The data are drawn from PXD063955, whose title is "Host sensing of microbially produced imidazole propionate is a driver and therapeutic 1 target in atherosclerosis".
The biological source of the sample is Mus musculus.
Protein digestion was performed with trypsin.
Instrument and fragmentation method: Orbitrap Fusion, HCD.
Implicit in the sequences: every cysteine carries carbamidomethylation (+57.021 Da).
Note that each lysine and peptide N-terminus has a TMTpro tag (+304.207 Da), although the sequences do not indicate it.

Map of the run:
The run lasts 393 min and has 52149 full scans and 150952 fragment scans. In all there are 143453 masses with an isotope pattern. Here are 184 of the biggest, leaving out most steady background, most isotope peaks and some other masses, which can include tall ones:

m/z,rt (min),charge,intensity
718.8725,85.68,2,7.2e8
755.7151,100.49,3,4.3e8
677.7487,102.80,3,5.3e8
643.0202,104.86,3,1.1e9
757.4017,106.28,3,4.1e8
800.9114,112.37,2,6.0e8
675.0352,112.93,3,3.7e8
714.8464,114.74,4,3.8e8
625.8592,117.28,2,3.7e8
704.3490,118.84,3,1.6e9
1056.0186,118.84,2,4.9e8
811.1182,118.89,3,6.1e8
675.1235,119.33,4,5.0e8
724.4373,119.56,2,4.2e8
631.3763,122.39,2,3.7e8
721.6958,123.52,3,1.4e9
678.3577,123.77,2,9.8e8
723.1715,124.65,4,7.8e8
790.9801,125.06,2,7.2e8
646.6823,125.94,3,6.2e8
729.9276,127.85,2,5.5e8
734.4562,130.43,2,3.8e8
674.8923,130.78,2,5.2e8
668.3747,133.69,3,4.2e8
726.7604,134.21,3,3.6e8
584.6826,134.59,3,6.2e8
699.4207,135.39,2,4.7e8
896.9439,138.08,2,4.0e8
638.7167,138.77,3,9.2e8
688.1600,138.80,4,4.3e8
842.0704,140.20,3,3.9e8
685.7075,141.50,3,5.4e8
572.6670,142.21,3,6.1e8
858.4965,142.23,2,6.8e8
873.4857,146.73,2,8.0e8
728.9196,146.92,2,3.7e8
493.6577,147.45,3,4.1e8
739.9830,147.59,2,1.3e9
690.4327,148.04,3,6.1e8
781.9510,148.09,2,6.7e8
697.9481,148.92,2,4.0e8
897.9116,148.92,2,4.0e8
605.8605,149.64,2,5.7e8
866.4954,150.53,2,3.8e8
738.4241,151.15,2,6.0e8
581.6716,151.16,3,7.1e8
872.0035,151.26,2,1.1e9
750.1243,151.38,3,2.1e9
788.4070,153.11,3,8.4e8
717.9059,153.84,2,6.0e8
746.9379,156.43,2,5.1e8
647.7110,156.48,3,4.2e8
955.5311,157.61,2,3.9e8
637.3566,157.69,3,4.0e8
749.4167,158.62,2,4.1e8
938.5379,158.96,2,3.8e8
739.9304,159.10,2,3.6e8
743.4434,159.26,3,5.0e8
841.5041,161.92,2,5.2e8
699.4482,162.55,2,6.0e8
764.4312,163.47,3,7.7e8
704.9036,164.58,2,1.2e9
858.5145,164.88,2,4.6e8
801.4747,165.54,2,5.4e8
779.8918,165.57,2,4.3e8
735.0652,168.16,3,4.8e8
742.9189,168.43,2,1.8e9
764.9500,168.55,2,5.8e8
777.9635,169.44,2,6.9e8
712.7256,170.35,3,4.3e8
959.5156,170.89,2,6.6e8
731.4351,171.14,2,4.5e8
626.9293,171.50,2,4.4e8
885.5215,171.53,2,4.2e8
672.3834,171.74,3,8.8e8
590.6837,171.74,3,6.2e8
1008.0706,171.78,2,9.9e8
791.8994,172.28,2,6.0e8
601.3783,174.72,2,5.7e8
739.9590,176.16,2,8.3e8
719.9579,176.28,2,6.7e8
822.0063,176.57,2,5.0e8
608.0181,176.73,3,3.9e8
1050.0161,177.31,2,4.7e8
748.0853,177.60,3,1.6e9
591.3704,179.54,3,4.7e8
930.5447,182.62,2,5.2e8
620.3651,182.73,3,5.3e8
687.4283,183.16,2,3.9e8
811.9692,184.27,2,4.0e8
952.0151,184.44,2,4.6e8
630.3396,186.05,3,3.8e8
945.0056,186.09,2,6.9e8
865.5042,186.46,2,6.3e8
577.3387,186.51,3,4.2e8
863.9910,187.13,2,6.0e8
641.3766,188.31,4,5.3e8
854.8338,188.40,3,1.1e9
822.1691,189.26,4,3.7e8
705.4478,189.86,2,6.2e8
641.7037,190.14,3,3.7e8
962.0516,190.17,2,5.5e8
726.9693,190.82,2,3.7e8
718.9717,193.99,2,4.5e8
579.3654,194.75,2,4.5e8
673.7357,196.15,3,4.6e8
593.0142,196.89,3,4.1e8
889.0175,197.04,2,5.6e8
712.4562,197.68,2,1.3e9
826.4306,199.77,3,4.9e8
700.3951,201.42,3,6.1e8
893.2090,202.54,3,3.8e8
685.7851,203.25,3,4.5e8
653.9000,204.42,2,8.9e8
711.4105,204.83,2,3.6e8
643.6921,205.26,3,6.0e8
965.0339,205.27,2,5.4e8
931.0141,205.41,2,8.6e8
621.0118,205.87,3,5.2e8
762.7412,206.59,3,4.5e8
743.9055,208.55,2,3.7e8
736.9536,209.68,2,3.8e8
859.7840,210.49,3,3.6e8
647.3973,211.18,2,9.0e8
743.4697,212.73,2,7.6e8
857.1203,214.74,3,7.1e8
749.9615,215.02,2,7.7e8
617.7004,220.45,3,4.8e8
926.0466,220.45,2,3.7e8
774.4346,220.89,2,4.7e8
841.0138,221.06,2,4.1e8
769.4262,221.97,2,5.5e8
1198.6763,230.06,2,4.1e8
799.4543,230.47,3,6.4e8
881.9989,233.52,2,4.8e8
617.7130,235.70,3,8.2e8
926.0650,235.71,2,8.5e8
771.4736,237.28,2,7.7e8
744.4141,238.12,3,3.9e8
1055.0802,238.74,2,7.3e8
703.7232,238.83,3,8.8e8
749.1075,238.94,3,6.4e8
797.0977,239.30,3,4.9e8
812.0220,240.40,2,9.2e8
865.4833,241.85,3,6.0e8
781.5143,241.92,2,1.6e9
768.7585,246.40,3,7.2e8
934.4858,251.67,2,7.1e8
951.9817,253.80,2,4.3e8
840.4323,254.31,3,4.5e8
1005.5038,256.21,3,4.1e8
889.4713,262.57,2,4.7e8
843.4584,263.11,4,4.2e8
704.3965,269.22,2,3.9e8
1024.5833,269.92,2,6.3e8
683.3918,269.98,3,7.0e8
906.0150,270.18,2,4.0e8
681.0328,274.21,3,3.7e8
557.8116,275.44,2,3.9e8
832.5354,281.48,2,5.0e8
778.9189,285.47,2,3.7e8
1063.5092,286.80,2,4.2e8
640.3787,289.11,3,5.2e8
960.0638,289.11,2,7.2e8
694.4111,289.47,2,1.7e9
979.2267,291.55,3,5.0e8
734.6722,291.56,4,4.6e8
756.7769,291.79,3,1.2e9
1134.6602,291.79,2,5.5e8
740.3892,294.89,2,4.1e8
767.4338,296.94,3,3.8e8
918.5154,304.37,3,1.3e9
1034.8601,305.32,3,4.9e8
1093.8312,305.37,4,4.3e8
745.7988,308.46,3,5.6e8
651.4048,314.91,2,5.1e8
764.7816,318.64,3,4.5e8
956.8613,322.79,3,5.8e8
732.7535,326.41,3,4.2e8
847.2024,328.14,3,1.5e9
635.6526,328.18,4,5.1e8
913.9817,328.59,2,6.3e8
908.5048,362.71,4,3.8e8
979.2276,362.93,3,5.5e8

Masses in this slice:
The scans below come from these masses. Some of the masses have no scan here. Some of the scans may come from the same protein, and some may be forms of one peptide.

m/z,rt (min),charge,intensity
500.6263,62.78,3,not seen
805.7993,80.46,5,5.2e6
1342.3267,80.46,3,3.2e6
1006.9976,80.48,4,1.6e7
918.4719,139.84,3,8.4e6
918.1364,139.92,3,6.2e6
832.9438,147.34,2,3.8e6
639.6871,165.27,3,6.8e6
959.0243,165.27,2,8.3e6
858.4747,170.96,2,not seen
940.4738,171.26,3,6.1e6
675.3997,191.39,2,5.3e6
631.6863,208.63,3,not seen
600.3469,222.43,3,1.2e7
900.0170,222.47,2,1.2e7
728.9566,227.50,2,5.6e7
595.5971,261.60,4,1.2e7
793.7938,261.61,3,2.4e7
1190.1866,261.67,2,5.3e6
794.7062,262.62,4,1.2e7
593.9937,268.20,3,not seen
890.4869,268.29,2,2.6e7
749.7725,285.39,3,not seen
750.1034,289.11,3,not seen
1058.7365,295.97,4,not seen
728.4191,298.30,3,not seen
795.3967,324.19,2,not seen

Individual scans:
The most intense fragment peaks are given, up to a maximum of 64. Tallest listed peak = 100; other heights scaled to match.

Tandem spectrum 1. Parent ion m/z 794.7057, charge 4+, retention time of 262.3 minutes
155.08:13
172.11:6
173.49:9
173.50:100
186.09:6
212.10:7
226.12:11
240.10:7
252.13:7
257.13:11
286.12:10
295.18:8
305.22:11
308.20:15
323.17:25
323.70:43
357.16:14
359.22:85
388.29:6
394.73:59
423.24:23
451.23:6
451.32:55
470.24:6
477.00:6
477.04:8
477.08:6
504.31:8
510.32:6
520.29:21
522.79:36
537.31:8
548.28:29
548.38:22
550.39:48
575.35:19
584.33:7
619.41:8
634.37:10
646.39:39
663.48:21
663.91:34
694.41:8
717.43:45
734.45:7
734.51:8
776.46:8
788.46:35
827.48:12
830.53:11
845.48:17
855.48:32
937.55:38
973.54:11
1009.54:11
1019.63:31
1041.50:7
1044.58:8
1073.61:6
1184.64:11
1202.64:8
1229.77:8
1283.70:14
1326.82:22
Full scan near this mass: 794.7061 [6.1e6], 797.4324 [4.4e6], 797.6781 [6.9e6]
Candidate: unknown
Part of the spectrum fits: GAAAAAAGQAGTVPPGAPGAPPLPGMAIVK [z=4] - y1 451.32, b3 504.31, y2 550.39, b4 575.35, b5 646.39, y3 663.48, b6 717.43, y4 734.51, b7 788.46, b8 845.48, b9 973.54, y7 1019.63, b10 1044.58, b12 1202.64, y9 1229.77, y10 1326.82

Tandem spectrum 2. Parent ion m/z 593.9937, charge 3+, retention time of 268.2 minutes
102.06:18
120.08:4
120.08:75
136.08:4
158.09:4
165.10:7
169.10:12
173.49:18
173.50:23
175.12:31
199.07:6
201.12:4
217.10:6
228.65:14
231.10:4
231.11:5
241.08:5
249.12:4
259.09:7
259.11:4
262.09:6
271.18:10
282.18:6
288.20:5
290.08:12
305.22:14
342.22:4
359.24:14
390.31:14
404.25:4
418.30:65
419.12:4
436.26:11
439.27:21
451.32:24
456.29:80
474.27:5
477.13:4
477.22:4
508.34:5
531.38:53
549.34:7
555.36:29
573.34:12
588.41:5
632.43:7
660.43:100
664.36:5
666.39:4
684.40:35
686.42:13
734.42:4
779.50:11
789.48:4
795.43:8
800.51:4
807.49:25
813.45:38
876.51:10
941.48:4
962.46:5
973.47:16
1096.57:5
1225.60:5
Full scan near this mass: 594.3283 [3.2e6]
Candidate: LIEFCEEVPALR
Estimated confidence: 0.99
Source protein: Interferon-activable protein 211 (Ifi211, P0DOV1)
Marked peaks:
  102.06 E immonium
  120.08 F immonium
  158.09 y1-NH3
  169.10 internal PA
  175.12 y1
  228.65 y4++
  231.10 internal EE-CO
  241.08 internal EE-H2O
  259.09 internal EE
  262.09 internal CE-CO
  271.18 y2-NH3
  282.18 internal PAL
  288.20 y2
  290.08 internal CE
  305.22 cleaved tag
  342.22 y3-NH3
  359.24 y3
  390.31 a1
  418.30 b1
  419.12 internal CEE
  439.27 y4-NH3
  456.29 y4
  531.38 b2
  555.36 y5
  632.43 a3
  660.43 b3
  666.39 y6-H2O
  684.40 y6
  779.50 a4
  789.48 b4-H2O
  795.43 y7-H2O
  807.49 b4
  813.45 y7
  973.47 y8
  1096.57 b6
  1225.60 b7

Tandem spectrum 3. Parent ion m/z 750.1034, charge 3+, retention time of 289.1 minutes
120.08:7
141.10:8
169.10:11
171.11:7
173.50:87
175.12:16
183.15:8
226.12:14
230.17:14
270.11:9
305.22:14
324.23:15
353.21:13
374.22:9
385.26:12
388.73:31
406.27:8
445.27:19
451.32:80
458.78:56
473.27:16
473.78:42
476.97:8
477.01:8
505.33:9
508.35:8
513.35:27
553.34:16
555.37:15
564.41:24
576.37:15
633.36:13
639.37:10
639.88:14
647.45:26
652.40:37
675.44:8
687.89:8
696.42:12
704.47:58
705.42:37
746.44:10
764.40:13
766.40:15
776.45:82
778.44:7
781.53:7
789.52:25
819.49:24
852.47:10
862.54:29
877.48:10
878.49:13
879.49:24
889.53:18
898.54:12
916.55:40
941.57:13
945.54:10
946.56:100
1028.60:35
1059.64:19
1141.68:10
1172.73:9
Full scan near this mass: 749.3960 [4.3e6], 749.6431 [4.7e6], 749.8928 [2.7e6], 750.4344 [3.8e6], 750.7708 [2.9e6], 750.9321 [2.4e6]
Candidate: TVAEALGILCPN[+0.9840]GPVK
Estimated confidence: 0.99
Source protein: Beta-galactosidase (Glb1, P23780)
Marked peaks:
  171.11 internal VA
  270.11 internal PN[+0.9840]G
  305.22 cleaved tag
  324.23 y3++
  406.27 b1
  451.32 y1
  458.78 y6++
  505.33 b2
  576.37 b3
  647.45 y3
  704.47 y4
  705.42 b4
  776.45 b5
  819.49 y5
  889.53 b6
  916.55 y6
  946.56 b7
  1059.64 b8
  1172.73 b9

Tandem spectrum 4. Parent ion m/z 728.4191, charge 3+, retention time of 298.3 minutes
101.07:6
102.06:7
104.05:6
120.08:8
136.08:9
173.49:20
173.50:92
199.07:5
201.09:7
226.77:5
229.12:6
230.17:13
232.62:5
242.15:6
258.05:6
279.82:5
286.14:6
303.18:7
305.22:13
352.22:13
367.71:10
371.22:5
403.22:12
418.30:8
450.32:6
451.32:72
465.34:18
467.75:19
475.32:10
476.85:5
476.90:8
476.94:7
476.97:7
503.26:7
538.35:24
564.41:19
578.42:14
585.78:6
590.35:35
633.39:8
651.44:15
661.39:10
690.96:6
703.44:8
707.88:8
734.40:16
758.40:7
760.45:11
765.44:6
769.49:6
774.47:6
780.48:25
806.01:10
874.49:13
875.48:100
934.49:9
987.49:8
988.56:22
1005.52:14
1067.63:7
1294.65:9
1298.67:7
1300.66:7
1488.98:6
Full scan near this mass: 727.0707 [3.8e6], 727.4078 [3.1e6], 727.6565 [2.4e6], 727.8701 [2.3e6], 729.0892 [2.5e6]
Candidate: GIDLGDIQSSIESIK
Estimated confidence: 0.99
Source protein: Oxysterol-binding protein-related protein 8 (Osbpl8, B9EJ86)
Marked peaks:
  101.07 Q immonium
  102.06 E immonium
  286.14 internal DLG
  305.22 cleaved tag
  451.32 y1
  475.32 b2
  564.41 y2
  590.35 b3
  651.44 y3
  703.44 b4
  760.45 b5
  780.48 y4
  875.48 b6
  988.56 b7
  1067.63 y7

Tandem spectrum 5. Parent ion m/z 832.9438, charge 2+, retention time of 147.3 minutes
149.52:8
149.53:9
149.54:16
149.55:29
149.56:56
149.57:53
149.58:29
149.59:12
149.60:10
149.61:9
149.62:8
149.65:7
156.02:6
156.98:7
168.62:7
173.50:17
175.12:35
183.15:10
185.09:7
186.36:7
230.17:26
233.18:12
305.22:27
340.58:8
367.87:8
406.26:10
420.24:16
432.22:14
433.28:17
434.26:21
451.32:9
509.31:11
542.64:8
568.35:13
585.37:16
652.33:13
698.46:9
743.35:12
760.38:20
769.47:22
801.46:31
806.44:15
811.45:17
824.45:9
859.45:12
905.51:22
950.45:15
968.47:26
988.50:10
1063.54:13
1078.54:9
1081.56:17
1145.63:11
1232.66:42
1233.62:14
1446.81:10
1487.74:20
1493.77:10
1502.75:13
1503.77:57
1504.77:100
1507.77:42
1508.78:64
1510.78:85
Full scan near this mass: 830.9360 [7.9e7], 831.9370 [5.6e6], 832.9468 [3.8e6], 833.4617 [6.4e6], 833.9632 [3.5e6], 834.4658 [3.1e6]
Candidate: QMIEVPNCITR
Estimated confidence: 0.90
Source protein: Interferon-activable protein 211 (Ifi211, P0DOV1) (or a close relative)
Marked peaks:
  175.12 y1
  305.22 cleaved tag
  433.28 b1
  743.35 y6-NH3
  760.38 y6
  806.44 b4
  859.45 y7
  905.51 b5
  988.50 y8
Likely interfering peptide: ESMATGSIPITVR [z=2] - y5 585.37, b3 652.33, y6 698.46, b7 968.47, b8 1081.56, y11 1145.63, y12 1232.66

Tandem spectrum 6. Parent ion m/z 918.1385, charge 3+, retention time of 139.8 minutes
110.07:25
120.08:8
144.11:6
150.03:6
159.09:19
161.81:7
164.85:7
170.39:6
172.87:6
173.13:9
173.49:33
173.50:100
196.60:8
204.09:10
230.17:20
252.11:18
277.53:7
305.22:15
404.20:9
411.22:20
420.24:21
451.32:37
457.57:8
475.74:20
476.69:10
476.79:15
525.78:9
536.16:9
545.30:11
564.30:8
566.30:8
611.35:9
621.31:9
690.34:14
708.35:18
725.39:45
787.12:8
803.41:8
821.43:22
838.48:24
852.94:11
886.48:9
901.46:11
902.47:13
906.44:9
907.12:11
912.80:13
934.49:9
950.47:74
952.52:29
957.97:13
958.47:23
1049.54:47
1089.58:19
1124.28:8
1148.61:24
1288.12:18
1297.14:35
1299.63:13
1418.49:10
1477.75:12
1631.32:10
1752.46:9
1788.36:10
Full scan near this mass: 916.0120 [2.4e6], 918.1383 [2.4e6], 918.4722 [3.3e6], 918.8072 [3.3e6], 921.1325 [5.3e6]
Candidate: DGSGSIEVVGSGQWHNINCK
Estimated confidence: 0.99
Source protein: Interferon-activable protein 211 (Ifi211, P0DOV1) (or a close relative)
Marked peaks:
  110.07 H immonium
  159.09 W immonium
  252.11 internal HN
  305.22 cleaved tag
  411.22 y4-NH3++
  420.24 b1
  451.32 y1
  545.30 y6++
  564.30 b3
  611.35 y2
  621.31 b4
  690.34 b5-H2O
  708.35 b5
  725.39 y3
  803.41 b6-H2O
  821.43 b6
  838.48 y4
  950.47 b7
  952.52 y5
  957.97 b16++
  958.47 b16++ 13C
  1049.54 b8
  1089.58 y6
  1148.61 b9
  1477.75 b13

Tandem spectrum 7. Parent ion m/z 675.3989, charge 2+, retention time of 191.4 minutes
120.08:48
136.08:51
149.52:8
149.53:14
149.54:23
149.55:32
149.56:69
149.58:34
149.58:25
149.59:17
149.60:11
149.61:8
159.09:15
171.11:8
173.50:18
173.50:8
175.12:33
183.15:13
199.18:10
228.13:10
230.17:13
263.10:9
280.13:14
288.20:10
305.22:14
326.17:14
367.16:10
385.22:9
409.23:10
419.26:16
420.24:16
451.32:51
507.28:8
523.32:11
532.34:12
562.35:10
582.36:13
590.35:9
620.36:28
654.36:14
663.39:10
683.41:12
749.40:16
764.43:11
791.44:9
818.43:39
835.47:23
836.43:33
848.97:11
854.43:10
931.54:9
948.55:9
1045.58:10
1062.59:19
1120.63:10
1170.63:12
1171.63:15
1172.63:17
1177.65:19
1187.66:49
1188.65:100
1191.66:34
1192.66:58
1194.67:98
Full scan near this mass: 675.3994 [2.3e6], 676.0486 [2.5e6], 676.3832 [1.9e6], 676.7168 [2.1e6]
Candidate: NLMTALNIR
Estimated confidence: 0.99
Source protein: Beta-galactosidase (Glb1, P23780)
Marked peaks:
  175.12 y1
  288.20 y2
  305.22 cleaved tag
  385.22 y3-NH3
  419.26 b1
  532.34 b2
  663.39 b3
  764.43 b4
  835.47 b5
  931.54 y8
  948.55 b6
  1045.58 b7-NH3
  1062.59 b7

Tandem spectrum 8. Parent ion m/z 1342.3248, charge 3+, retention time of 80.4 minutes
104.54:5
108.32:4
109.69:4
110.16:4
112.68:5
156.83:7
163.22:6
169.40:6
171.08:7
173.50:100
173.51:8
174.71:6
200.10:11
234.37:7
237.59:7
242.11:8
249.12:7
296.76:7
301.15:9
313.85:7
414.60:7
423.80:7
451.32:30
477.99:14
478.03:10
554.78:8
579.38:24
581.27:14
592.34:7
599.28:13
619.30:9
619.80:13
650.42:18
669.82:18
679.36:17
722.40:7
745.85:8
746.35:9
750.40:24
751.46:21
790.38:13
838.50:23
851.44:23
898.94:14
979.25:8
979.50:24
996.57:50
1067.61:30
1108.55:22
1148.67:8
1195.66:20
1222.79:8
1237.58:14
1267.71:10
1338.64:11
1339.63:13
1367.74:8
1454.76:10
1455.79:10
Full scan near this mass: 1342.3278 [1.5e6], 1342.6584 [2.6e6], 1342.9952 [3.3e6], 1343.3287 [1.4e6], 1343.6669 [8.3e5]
Candidate: GETSATQEETSTAQAGTSTAQAGTSTAQAGTSTAQK
Estimated confidence: 0.99
Source protein: Interferon-activable protein 211 (Ifi211, P0DOV1)
Marked peaks:
  200.10 internal AQ
  301.15 internal ATQ
  451.32 y1
  579.38 y2
  650.42 y3
  679.36 b4
  750.40 b5
  751.46 y4
  838.50 y5
  851.44 b6
  979.50 b7
  996.57 y7
  1067.61 y8
  1108.55 b8
  1195.66 y9
  1237.58 b9
  1338.64 b10
  1339.63 b10 13C
  1367.74 y11

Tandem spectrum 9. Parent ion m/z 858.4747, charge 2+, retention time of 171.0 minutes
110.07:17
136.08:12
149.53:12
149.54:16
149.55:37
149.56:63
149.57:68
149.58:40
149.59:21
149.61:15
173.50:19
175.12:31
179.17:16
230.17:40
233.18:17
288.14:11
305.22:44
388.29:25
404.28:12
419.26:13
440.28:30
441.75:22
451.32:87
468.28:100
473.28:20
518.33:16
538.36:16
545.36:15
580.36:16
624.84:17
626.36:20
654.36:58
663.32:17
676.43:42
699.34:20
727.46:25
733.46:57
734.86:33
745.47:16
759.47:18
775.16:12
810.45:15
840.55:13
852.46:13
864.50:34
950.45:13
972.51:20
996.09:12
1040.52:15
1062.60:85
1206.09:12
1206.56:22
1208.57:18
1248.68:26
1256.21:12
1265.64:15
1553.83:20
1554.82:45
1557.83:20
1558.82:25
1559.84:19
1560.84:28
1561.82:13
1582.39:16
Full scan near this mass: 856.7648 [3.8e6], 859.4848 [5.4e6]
Candidate: YWPTMGPQK
Estimated confidence: 0.99
Source protein: Beta-galactosidase (Glb1, P23780)
Marked peaks:
  136.08 Y immonium
  305.22 cleaved tag
  440.28 a1
  451.32 y1
  468.28 b1
  624.84 y8++
  626.36 a2
  654.36 b2
  676.43 y3
  733.46 y4
  852.46 b4
  864.50 y5
  1040.52 b6
  1062.60 y7
  1248.68 y8
  1265.64 b8

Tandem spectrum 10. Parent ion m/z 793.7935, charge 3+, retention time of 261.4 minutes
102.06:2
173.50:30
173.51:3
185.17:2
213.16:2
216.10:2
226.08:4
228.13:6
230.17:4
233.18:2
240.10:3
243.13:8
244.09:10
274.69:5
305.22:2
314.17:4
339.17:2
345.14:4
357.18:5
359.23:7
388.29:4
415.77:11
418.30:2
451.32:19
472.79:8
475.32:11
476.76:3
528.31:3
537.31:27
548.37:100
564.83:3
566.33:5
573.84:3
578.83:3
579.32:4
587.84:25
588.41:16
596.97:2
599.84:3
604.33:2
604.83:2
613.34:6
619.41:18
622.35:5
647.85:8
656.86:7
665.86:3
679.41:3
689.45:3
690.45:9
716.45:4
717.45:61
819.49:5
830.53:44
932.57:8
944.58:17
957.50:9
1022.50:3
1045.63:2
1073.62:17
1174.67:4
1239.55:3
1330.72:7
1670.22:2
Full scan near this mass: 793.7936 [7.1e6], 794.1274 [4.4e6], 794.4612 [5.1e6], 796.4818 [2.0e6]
Candidate: GILEINETSSVLEAAPK
Estimated confidence: 0.99
Source protein: Interferon-activable protein 211 (Ifi211, P0DOV1) (or a close relative)
Marked peaks:
  102.06 E immonium
  185.17 internal VL-CO
  213.16 internal VL
  216.10 internal NE-CO
  226.08 internal NE-H2O
  228.13 internal IN
  243.13 internal LE
  244.09 internal NE
  274.69 y2++
  305.22 cleaved tag
  314.17 internal LEA
  339.17 internal EIN-H2O
  345.14 internal NET
  357.18 internal EIN
  451.32 y1
  475.32 b2
  548.37 y2
  588.41 b3
  619.41 y3
  689.45 a4
  690.45 y4
  717.45 b4
  819.49 y5
  830.53 b5
  932.57 y6
  944.58 b6
  1045.63 a7
  1073.62 b7
  1174.67 b8
  1330.72 b10-H2O
Likely interfering peptide: NFLYDIAGCSGNFTVQNR [z=3] - b2 566.33, b3 679.41, b5 957.50, y9 1022.50, y11 1239.55

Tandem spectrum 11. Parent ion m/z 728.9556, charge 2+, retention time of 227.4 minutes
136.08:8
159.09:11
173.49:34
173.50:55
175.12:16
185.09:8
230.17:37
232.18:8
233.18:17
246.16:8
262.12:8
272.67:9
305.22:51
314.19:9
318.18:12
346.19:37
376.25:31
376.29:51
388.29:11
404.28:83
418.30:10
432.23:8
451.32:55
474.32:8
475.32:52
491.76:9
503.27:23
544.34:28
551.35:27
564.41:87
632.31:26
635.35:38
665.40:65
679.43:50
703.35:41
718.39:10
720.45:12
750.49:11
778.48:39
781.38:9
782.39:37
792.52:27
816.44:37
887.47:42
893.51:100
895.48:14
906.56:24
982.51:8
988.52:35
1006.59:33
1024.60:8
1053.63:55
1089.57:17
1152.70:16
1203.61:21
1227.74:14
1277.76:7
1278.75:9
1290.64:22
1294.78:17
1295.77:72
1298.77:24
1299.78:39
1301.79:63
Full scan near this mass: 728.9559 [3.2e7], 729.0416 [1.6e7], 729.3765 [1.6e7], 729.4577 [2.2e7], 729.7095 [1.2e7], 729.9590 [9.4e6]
Candidate: VFNIDLK
Estimated confidence: 0.99
Source protein: Interferon-activable protein 211 (Ifi211, P0DOV1) (or a close relative)
Marked peaks:
  305.22 cleaved tag
  376.29 a1
  404.28 b1
  451.32 y1
  551.35 b2
  564.41 y2
  665.40 b3
  679.43 y3
  720.45 precursor-NH3++
  750.49 a4
  778.48 b4
  792.52 y4
  893.51 b5
  906.56 y5
  1006.59 b6
  1053.63 y6
Likely interfering peptide: AVCM[+15.9949]LSNTTAIAEAWAR [z=3] - y1 175.12, y2 246.16, y3 432.23, b2 475.32, y4 503.27, y5 632.31, b3 635.35, y6 703.35, b4 782.39, y7 816.44, y8 887.47, b5 895.48, b6 982.51, y9 988.52, y10 1089.57, y11 1203.61, y12 1290.64

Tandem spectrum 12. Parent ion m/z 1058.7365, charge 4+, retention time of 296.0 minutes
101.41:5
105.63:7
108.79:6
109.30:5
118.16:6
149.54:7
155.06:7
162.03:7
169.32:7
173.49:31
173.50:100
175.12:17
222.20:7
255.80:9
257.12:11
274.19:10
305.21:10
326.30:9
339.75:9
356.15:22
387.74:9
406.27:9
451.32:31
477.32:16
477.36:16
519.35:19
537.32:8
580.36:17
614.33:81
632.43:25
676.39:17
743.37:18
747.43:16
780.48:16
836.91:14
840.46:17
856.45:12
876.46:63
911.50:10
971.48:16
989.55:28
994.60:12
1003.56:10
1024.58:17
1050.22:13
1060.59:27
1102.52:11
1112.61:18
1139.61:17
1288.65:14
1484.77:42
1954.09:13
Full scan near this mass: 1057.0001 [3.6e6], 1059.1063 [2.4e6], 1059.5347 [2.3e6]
Candidate: EELAELAQQAN[+0.9840]PEEIQLGEDEDEDEMDLEPNEVR
Estimated confidence: 0.35
Could also be: EELAELAQQANPEEIQLGEDEDEDEMDLEPNEVR via the M+1 peak - 0.30; EELAELAQQANPEEIQ[+0.9840]LGEDEDEDEMDLEPNEVR - 0.10; EELAELAQQ[+0.9840]ANPEEIQLGEDEDEDEMDLEPNEVR - 0.10; none of these - 0.15
Source protein: Pre-mRNA-splicing factor SYF1 (Xab2, Q9DCD2)
Marked peaks for the leading candidate:
  175.12 y1
  274.19 y2
  305.21 cleaved tag
  356.15 internal PEE
  406.27 a1
  614.33 y5
  676.39 b3
  743.37 y6
  747.43 b4
  856.45 y7
  876.46 b5
  971.48 y8
  989.55 b6
  1060.59 b7
  1102.52 y9
  1484.77 b11-H2O

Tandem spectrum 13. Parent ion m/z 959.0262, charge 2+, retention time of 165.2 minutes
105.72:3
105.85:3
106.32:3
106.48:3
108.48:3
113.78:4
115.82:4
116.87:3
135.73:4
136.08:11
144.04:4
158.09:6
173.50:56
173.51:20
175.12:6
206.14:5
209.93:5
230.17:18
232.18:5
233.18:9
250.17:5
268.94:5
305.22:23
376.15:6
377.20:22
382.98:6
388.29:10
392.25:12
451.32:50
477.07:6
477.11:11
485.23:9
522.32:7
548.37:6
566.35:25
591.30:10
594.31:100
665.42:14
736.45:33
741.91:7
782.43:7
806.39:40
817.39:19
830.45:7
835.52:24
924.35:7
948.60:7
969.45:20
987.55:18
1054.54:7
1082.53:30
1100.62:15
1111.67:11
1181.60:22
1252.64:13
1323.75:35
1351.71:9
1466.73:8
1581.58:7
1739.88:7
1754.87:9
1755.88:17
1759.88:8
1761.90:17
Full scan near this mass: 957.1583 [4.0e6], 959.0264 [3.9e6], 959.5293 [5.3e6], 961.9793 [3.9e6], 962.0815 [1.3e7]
Candidate: SSDPDYLVAVDK
Estimated confidence: 0.99
Source protein: Beta-galactosidase (Glb1, P23780)
Marked peaks:
  136.08 Y immonium
  305.22 cleaved tag
  376.15 internal PDY
  392.25 b1
  451.32 y1
  566.35 y2
  594.31 b3
  665.42 y3
  736.45 y4
  806.39 b5
  835.52 y5
  948.60 y6
  969.45 b6
  1054.54 a7
  1082.53 b7
  1111.67 y7
  1181.60 b8
  1252.64 b9
  1323.75 y9
  1351.71 b10
  1466.73 b11

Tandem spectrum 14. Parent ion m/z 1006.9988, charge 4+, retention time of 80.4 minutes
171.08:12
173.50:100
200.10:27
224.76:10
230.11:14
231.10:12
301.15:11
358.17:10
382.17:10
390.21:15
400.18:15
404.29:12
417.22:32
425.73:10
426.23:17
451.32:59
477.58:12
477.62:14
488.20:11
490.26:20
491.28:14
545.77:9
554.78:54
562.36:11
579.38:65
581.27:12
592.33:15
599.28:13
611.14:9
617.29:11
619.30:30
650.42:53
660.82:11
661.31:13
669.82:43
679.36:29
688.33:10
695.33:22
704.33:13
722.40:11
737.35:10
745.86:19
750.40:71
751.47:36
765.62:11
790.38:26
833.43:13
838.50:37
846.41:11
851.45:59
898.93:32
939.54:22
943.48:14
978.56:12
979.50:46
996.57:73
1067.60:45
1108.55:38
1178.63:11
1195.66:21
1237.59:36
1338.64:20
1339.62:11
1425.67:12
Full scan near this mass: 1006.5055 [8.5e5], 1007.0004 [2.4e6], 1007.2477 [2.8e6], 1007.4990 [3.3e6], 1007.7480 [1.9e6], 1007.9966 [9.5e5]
Same neutral mass as scan 8, in a different charge state and at about the same time. Recurring here: that scan's y1, y2, y3, y4, y5, y7, y8 and y9.
Candidate: GETSATQEETSTAQAGTSTAQAGTSTAQAGTSTAQK
Estimated confidence: 0.99
Source protein: Interferon-activable protein 211 (Ifi211, P0DOV1)
Marked peaks:
  200.10 internal AQ
  230.11 internal TQ
  231.10 internal ET
  301.15 internal ATQ
  358.17 internal QAGT
  451.32 y1
  488.20 internal TQEE
  491.28 b2
  562.36 y2-NH3
  579.38 y2
  592.33 b3
  650.42 y3
  679.36 b4
  722.40 a5
  750.40 b5
  751.47 y4
  833.43 b6-H2O
  838.50 y5
  851.45 b6
  939.54 y6
  978.56 y7-H2O
  979.50 b7
  996.57 y7
  1067.60 y8
  1108.55 b8
  1178.63 y9-NH3
  1195.66 y9
  1237.59 b9
  1338.64 b10
  1425.67 b11

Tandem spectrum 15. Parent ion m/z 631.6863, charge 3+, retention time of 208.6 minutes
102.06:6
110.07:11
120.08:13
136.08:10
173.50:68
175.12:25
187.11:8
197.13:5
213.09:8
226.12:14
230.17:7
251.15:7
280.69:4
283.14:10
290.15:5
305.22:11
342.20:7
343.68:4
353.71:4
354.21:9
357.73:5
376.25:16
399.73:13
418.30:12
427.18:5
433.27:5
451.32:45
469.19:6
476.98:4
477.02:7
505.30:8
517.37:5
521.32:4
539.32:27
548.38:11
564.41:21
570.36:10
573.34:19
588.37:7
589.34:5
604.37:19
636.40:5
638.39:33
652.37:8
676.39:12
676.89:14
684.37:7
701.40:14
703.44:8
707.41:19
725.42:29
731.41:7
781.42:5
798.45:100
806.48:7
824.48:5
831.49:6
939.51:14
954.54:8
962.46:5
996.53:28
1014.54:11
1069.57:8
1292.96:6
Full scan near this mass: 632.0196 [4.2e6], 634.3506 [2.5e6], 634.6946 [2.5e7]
Candidate: AYVSVDGVPQGILDR
Estimated confidence: 0.99
Source protein: Beta-galactosidase (Glb1, P23780)
Marked peaks:
  136.08 Y immonium
  175.12 y1
  187.11 internal VS
  197.13 internal VP
  226.12 internal PQ
  283.14 internal PQG
  290.15 y2
  305.22 cleaved tag
  342.20 y6-H2O++
  376.25 b1
  399.73 y7++
  539.32 b2
  573.34 y5
  638.39 b3
  684.37 y6-NH3
  701.40 y6
  707.41 b4-H2O
  725.42 b4
  781.42 y7-NH3
  798.45 y7
  806.48 b5-H2O
  939.51 b6
  954.54 y9
  996.53 b7
  1069.57 y10

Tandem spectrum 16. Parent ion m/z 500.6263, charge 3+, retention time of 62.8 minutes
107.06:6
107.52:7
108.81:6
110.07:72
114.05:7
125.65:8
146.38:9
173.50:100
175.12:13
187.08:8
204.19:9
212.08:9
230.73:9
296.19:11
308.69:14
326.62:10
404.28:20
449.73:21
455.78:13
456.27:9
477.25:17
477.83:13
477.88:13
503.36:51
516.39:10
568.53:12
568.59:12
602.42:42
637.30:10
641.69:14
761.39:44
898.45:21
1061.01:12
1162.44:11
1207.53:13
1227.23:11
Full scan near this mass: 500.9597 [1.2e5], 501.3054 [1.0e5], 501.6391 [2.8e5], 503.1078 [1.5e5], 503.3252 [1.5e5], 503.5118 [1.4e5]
Candidate: VVVHGNLTGGSR
Estimated confidence: 0.99
Source protein: Nucleolus and neural progenitor protein (Nepro, Q8R2U2)
Marked peaks:
  110.07 H immonium
  175.12 y1
  404.28 b1
  449.73 y9++
  455.78 b6++
  477.25 y5
  503.36 b2
  602.42 b3
  761.39 y8
  898.45 y9

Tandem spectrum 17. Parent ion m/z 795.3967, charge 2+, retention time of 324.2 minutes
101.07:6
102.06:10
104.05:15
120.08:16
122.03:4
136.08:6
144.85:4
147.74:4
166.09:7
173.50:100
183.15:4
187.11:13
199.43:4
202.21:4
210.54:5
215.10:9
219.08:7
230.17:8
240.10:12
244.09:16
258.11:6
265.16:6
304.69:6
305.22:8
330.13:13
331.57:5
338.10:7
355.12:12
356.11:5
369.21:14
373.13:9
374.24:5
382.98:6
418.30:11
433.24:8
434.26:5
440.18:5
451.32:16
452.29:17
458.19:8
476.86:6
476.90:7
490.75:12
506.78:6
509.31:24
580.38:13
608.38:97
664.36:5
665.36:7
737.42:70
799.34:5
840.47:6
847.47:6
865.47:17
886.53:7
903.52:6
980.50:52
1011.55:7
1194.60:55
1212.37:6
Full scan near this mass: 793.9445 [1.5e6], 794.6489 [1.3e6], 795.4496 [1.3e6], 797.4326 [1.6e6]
Candidate: unassigned

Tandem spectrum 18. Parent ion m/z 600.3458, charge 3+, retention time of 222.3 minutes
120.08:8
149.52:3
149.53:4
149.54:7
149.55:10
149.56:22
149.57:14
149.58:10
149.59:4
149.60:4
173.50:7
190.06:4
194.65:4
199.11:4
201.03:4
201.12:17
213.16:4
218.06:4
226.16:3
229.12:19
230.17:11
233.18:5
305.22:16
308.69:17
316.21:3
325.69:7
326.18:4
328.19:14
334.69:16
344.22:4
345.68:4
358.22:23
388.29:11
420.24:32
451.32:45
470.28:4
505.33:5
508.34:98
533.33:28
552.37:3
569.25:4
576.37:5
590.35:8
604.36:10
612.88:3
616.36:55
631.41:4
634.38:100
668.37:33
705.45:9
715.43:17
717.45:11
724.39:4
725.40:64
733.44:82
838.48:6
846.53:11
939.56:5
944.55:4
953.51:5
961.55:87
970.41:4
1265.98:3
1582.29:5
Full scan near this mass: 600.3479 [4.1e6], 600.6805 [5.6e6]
Candidate: DITVLDLGCGK
Estimated confidence: 0.99
Source protein: mRNA cap guanine-N(7) methyltransferase (Rnmt, Q9D0L8)
Marked peaks:
  190.06 internal GC-CO
  201.12 internal TV
  213.16 internal VL
  218.06 internal GC
  226.16 y1++
  229.12 internal LD
  305.22 cleaved tag
  326.18 y3-NH3++
  328.19 internal VLD
  334.69 y3++
  420.24 b1
  451.32 y1
  505.33 a2
  508.34 y2
  533.33 b2
  616.36 b3-H2O
  634.38 b3
  668.37 y3
  705.45 a4
  715.43 b4-H2O
  725.40 y4
  733.44 b4
  838.48 y5
  846.53 b5
  953.51 y6
  961.55 b6

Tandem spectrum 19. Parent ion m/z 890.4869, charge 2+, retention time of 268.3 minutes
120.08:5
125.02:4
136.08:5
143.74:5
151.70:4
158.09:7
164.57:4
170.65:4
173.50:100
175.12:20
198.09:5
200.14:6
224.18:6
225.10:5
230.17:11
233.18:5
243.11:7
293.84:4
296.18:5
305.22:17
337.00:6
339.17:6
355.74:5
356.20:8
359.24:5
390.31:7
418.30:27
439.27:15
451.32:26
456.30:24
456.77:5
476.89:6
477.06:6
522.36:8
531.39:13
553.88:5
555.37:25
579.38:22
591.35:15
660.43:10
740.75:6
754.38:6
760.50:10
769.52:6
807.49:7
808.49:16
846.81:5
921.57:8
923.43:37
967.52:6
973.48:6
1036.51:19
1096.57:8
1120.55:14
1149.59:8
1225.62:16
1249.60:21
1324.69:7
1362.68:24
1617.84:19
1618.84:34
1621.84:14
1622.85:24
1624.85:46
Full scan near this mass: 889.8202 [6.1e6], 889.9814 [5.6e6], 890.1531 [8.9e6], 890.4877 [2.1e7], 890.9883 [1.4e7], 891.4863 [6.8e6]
Same neutral mass as scan 2, at another charge and at about the same time. Shared peaks include that scan's b4, b6, b7, y1, y3, y4, y5 and y8.
Candidate: LIEFCEEVPALR
Estimated confidence: 0.99
Source protein: Interferon-activable protein 211 (Ifi211, P0DOV1)
Marked peaks:
  120.08 F immonium
  158.09 y1-NH3
  175.12 y1
  305.22 cleaved tag
  359.24 y3
  390.31 a1
  418.30 b1
  439.27 y4-NH3
  456.30 y4
  531.39 b2
  555.37 y5
  660.43 b3
  807.49 b4
  973.48 y8
  1096.57 b6
  1120.55 y9
  1225.62 b7
  1249.60 y10
  1324.69 b8
  1362.68 y11

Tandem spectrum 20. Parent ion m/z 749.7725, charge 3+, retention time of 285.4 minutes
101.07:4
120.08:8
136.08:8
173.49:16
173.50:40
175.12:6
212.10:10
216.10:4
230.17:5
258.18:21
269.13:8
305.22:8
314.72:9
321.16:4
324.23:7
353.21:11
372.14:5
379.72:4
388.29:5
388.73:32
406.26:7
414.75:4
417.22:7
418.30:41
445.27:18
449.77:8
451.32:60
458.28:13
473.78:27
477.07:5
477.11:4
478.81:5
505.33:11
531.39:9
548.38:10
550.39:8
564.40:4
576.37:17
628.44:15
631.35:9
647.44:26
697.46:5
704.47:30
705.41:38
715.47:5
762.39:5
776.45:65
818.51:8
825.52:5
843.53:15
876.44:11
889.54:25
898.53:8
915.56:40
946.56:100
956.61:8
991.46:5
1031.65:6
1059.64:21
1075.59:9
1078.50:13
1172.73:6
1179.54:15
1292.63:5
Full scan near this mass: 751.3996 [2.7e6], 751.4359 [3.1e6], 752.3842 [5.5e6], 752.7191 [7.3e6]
Relative to scan 3, the neutral mass is about 0.99 Da lighter. Recurring here: that scan's b6, b7, b8, b9, y1, y3, y3++ and y4. Moved by the same mass, divided by the ion's charge: that scan's y5 to 818.51, y6 to 915.56, y6++ to 458.28.
Candidate: TVAEALGILCPNGPVK
Estimated confidence: 0.99
Source protein: Beta-galactosidase (Glb1, P23780)
Marked peaks:
  212.10 internal PN
  269.13 internal PNG
  305.22 cleaved tag
  324.23 y3++
  372.14 internal CPN
  406.26 b1
  449.77 y6-NH3++
  451.32 y1
  458.28 y6++
  505.33 b2
  548.38 a3
  550.39 y2
  576.37 b3
  647.44 y3
  704.47 y4
  705.41 b4
  776.45 b5
  818.51 y5
  889.54 b6
  898.53 y6-NH3
  915.56 y6
  946.56 b7
  1031.65 a8
  1059.64 b8
  1075.59 y7
  1172.73 b9
Likely interfering peptide: IPLSQLLTSDNMTINQR [z=3] - y1 175.12, y3 417.22, b3 628.44, y5 631.35, b4 715.47, y6 762.39, b5 843.53, y7 876.44, b6 956.61, y8 991.46, y9 1078.50, y10 1179.54, y11 1292.63

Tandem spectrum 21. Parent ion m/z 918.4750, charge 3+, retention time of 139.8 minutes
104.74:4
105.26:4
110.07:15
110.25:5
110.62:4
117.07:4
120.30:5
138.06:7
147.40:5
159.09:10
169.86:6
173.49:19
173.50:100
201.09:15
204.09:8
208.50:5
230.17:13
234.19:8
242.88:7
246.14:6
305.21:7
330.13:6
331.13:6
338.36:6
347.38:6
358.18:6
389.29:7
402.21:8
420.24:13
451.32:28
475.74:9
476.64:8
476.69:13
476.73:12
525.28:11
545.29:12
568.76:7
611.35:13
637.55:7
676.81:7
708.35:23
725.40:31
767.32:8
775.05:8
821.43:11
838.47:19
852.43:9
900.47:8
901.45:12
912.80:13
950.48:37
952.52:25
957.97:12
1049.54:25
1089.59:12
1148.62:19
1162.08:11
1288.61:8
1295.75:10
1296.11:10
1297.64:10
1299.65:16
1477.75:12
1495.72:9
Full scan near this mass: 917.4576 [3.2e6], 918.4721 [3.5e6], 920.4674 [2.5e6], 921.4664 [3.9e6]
Candidate: DGSGSIEVVGSGQWHNINCK via the M+1 peak
Estimated confidence: 0.99
Source protein: Interferon-activable protein 211 (Ifi211, P0DOV1) (or a close relative)
Marked peaks:
  110.07 H immonium
  159.09 W immonium
  305.21 cleaved tag
  420.24 b1
  451.32 y1
  545.29 y6++
  611.35 y2
  708.35 b5
  725.40 y3
  821.43 b6
  838.47 y4
  852.43 y12++
  950.48 b7
  952.52 y5
  957.97 b16++
  1049.54 b8
  1089.59 y6
  1148.62 b9
  1477.75 b13

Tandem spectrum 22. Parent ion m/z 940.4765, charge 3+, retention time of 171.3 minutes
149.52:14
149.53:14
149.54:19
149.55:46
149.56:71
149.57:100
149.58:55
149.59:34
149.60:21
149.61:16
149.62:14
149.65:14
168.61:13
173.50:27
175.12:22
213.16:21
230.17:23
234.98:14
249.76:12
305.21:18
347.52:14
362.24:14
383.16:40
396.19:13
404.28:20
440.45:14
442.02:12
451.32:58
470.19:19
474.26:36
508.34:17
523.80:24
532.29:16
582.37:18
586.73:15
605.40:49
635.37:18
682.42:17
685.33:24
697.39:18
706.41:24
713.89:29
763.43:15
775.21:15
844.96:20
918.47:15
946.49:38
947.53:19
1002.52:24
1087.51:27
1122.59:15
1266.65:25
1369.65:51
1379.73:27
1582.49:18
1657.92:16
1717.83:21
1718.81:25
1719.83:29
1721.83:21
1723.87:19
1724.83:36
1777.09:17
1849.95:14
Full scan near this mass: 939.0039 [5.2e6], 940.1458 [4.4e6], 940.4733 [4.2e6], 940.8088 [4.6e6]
Candidate: VSGSATGTVSDLAPGQSGMDDMK
Estimated confidence: 0.90
Source protein: Pre-mRNA-splicing factor SYF1 (Xab2, Q9DCD2)
Marked peaks:
  305.21 cleaved tag
  404.28 b1
  451.32 y1
  582.37 y2
  635.37 b4
  685.33 y10++
  697.39 y3
  706.41 b5
  1087.51 y7
  1266.65 b11
  1369.65 y10
  1379.73 b12

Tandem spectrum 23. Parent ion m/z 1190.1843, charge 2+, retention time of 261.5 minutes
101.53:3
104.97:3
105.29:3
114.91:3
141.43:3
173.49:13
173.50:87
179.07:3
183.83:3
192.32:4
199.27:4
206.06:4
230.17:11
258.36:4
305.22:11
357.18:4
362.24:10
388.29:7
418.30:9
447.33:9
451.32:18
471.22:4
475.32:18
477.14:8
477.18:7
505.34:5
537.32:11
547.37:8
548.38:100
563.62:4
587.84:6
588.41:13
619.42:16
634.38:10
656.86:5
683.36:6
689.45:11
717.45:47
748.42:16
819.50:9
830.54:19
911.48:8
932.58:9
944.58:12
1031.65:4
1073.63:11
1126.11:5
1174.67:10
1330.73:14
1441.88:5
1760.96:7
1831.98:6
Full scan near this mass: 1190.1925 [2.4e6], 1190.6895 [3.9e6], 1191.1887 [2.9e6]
Same neutral mass as scan 10, in a different charge state and at about the same time. Recurring here: that scan's b6, b7, b8, y1, y2, y3, y5 and y6.
Candidate: GILEINETSSVLEAAPK
Estimated confidence: 0.99
Source protein: Interferon-activable protein 211 (Ifi211, P0DOV1) (or a close relative)
Marked peaks:
  305.22 cleaved tag
  357.18 internal EIN
  362.24 b1
  447.33 a2
  451.32 y1
  475.32 b2
  548.38 y2
  588.41 b3
  619.42 y3
  689.45 a4
  717.45 b4
  819.50 y5
  830.54 b5
  932.58 y6
  944.58 b6
  1031.65 y7
  1073.63 b7
  1174.67 b8
  1330.73 b10-H2O
  1760.96 b14

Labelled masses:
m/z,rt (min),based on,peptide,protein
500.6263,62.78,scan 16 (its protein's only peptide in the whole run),VVVHGNLTGGSR,Nepro (rests on one peptide)
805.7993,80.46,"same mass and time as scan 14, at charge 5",GETSATQEETSTAQAGTSTAQAGTSTAQAGTSTAQK,Ifi211
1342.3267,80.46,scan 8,GETSATQEETSTAQAGTSTAQAGTSTAQAGTSTAQK,Ifi211
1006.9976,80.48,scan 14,GETSATQEETSTAQAGTSTAQAGTSTAQAGTSTAQK,Ifi211
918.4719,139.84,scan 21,DGSGSIEVVGSGQWHNINCK via the M+1 peak,Ifi211 (or a close relative)
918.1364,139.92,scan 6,DGSGSIEVVGSGQWHNINCK,Ifi211 (or a close relative)
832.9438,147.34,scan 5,QMIEVPNCITR,Ifi211 (or a close relative)
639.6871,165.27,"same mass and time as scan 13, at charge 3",SSDPDYLVAVDK,Glb1
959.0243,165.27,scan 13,SSDPDYLVAVDK,Glb1
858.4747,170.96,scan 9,YWPTMGPQK,Glb1
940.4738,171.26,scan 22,VSGSATGTVSDLAPGQSGMDDMK,Xab2
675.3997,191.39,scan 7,NLMTALNIR,Glb1
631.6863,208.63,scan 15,AYVSVDGVPQGILDR,Glb1
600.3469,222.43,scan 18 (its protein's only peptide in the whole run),DITVLDLGCGK,Rnmt (rests on one peptide)
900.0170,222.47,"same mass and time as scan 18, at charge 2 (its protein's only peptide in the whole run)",DITVLDLGCGK,Rnmt (rests on one peptide)
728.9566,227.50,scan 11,VFNIDLK,Ifi211 (or a close relative)
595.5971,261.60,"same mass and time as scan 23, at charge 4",GILEINETSSVLEAAPK,Ifi211 (or a close relative)
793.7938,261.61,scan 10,GILEINETSSVLEAAPK,Ifi211 (or a close relative)
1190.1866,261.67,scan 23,GILEINETSSVLEAAPK,Ifi211 (or a close relative)
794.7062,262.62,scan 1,unknown,-
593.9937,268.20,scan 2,LIEFCEEVPALR,Ifi211
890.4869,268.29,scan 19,LIEFCEEVPALR,Ifi211
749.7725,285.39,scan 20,TVAEALGILCPNGPVK,Glb1
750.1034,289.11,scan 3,TVAEALGILCPN[+0.9840]GPVK,Glb1
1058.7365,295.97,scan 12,EELAELAQQAN[+0.9840]PEEIQLGEDEDEDEMDLEPNEVR (uncertain),Xab2
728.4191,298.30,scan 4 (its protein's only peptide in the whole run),GIDLGDIQSSIESIK,Osbpl8 (rests on one peptide)
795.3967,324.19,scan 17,unknown,-

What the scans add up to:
- Scans 2, 5, 6, 8, 10, 11, 14, 19, 21 and 23: 6 peptides of Interferon-activable protein 211 (Ifi211, P0DOV1). These scans cover residues 65-76, 120-155, 268-274, 293-320 and 362-381 of its 425 residues. 4 of the peptides could also come from a close relative.
- Scans 3, 7, 9, 13, 15 and 20: 5 peptides of Beta-galactosidase (Glb1, P23780). These scans cover residues 150-161, 385-400, 445-468 and 593-601 of its 647 residues.
- Scans 12 and 22: 2 peptides of Pre-mRNA-splicing factor SYF1 (Xab2, Q9DCD2). These scans cover residues 748-770 and 805-838 of its 855 residues.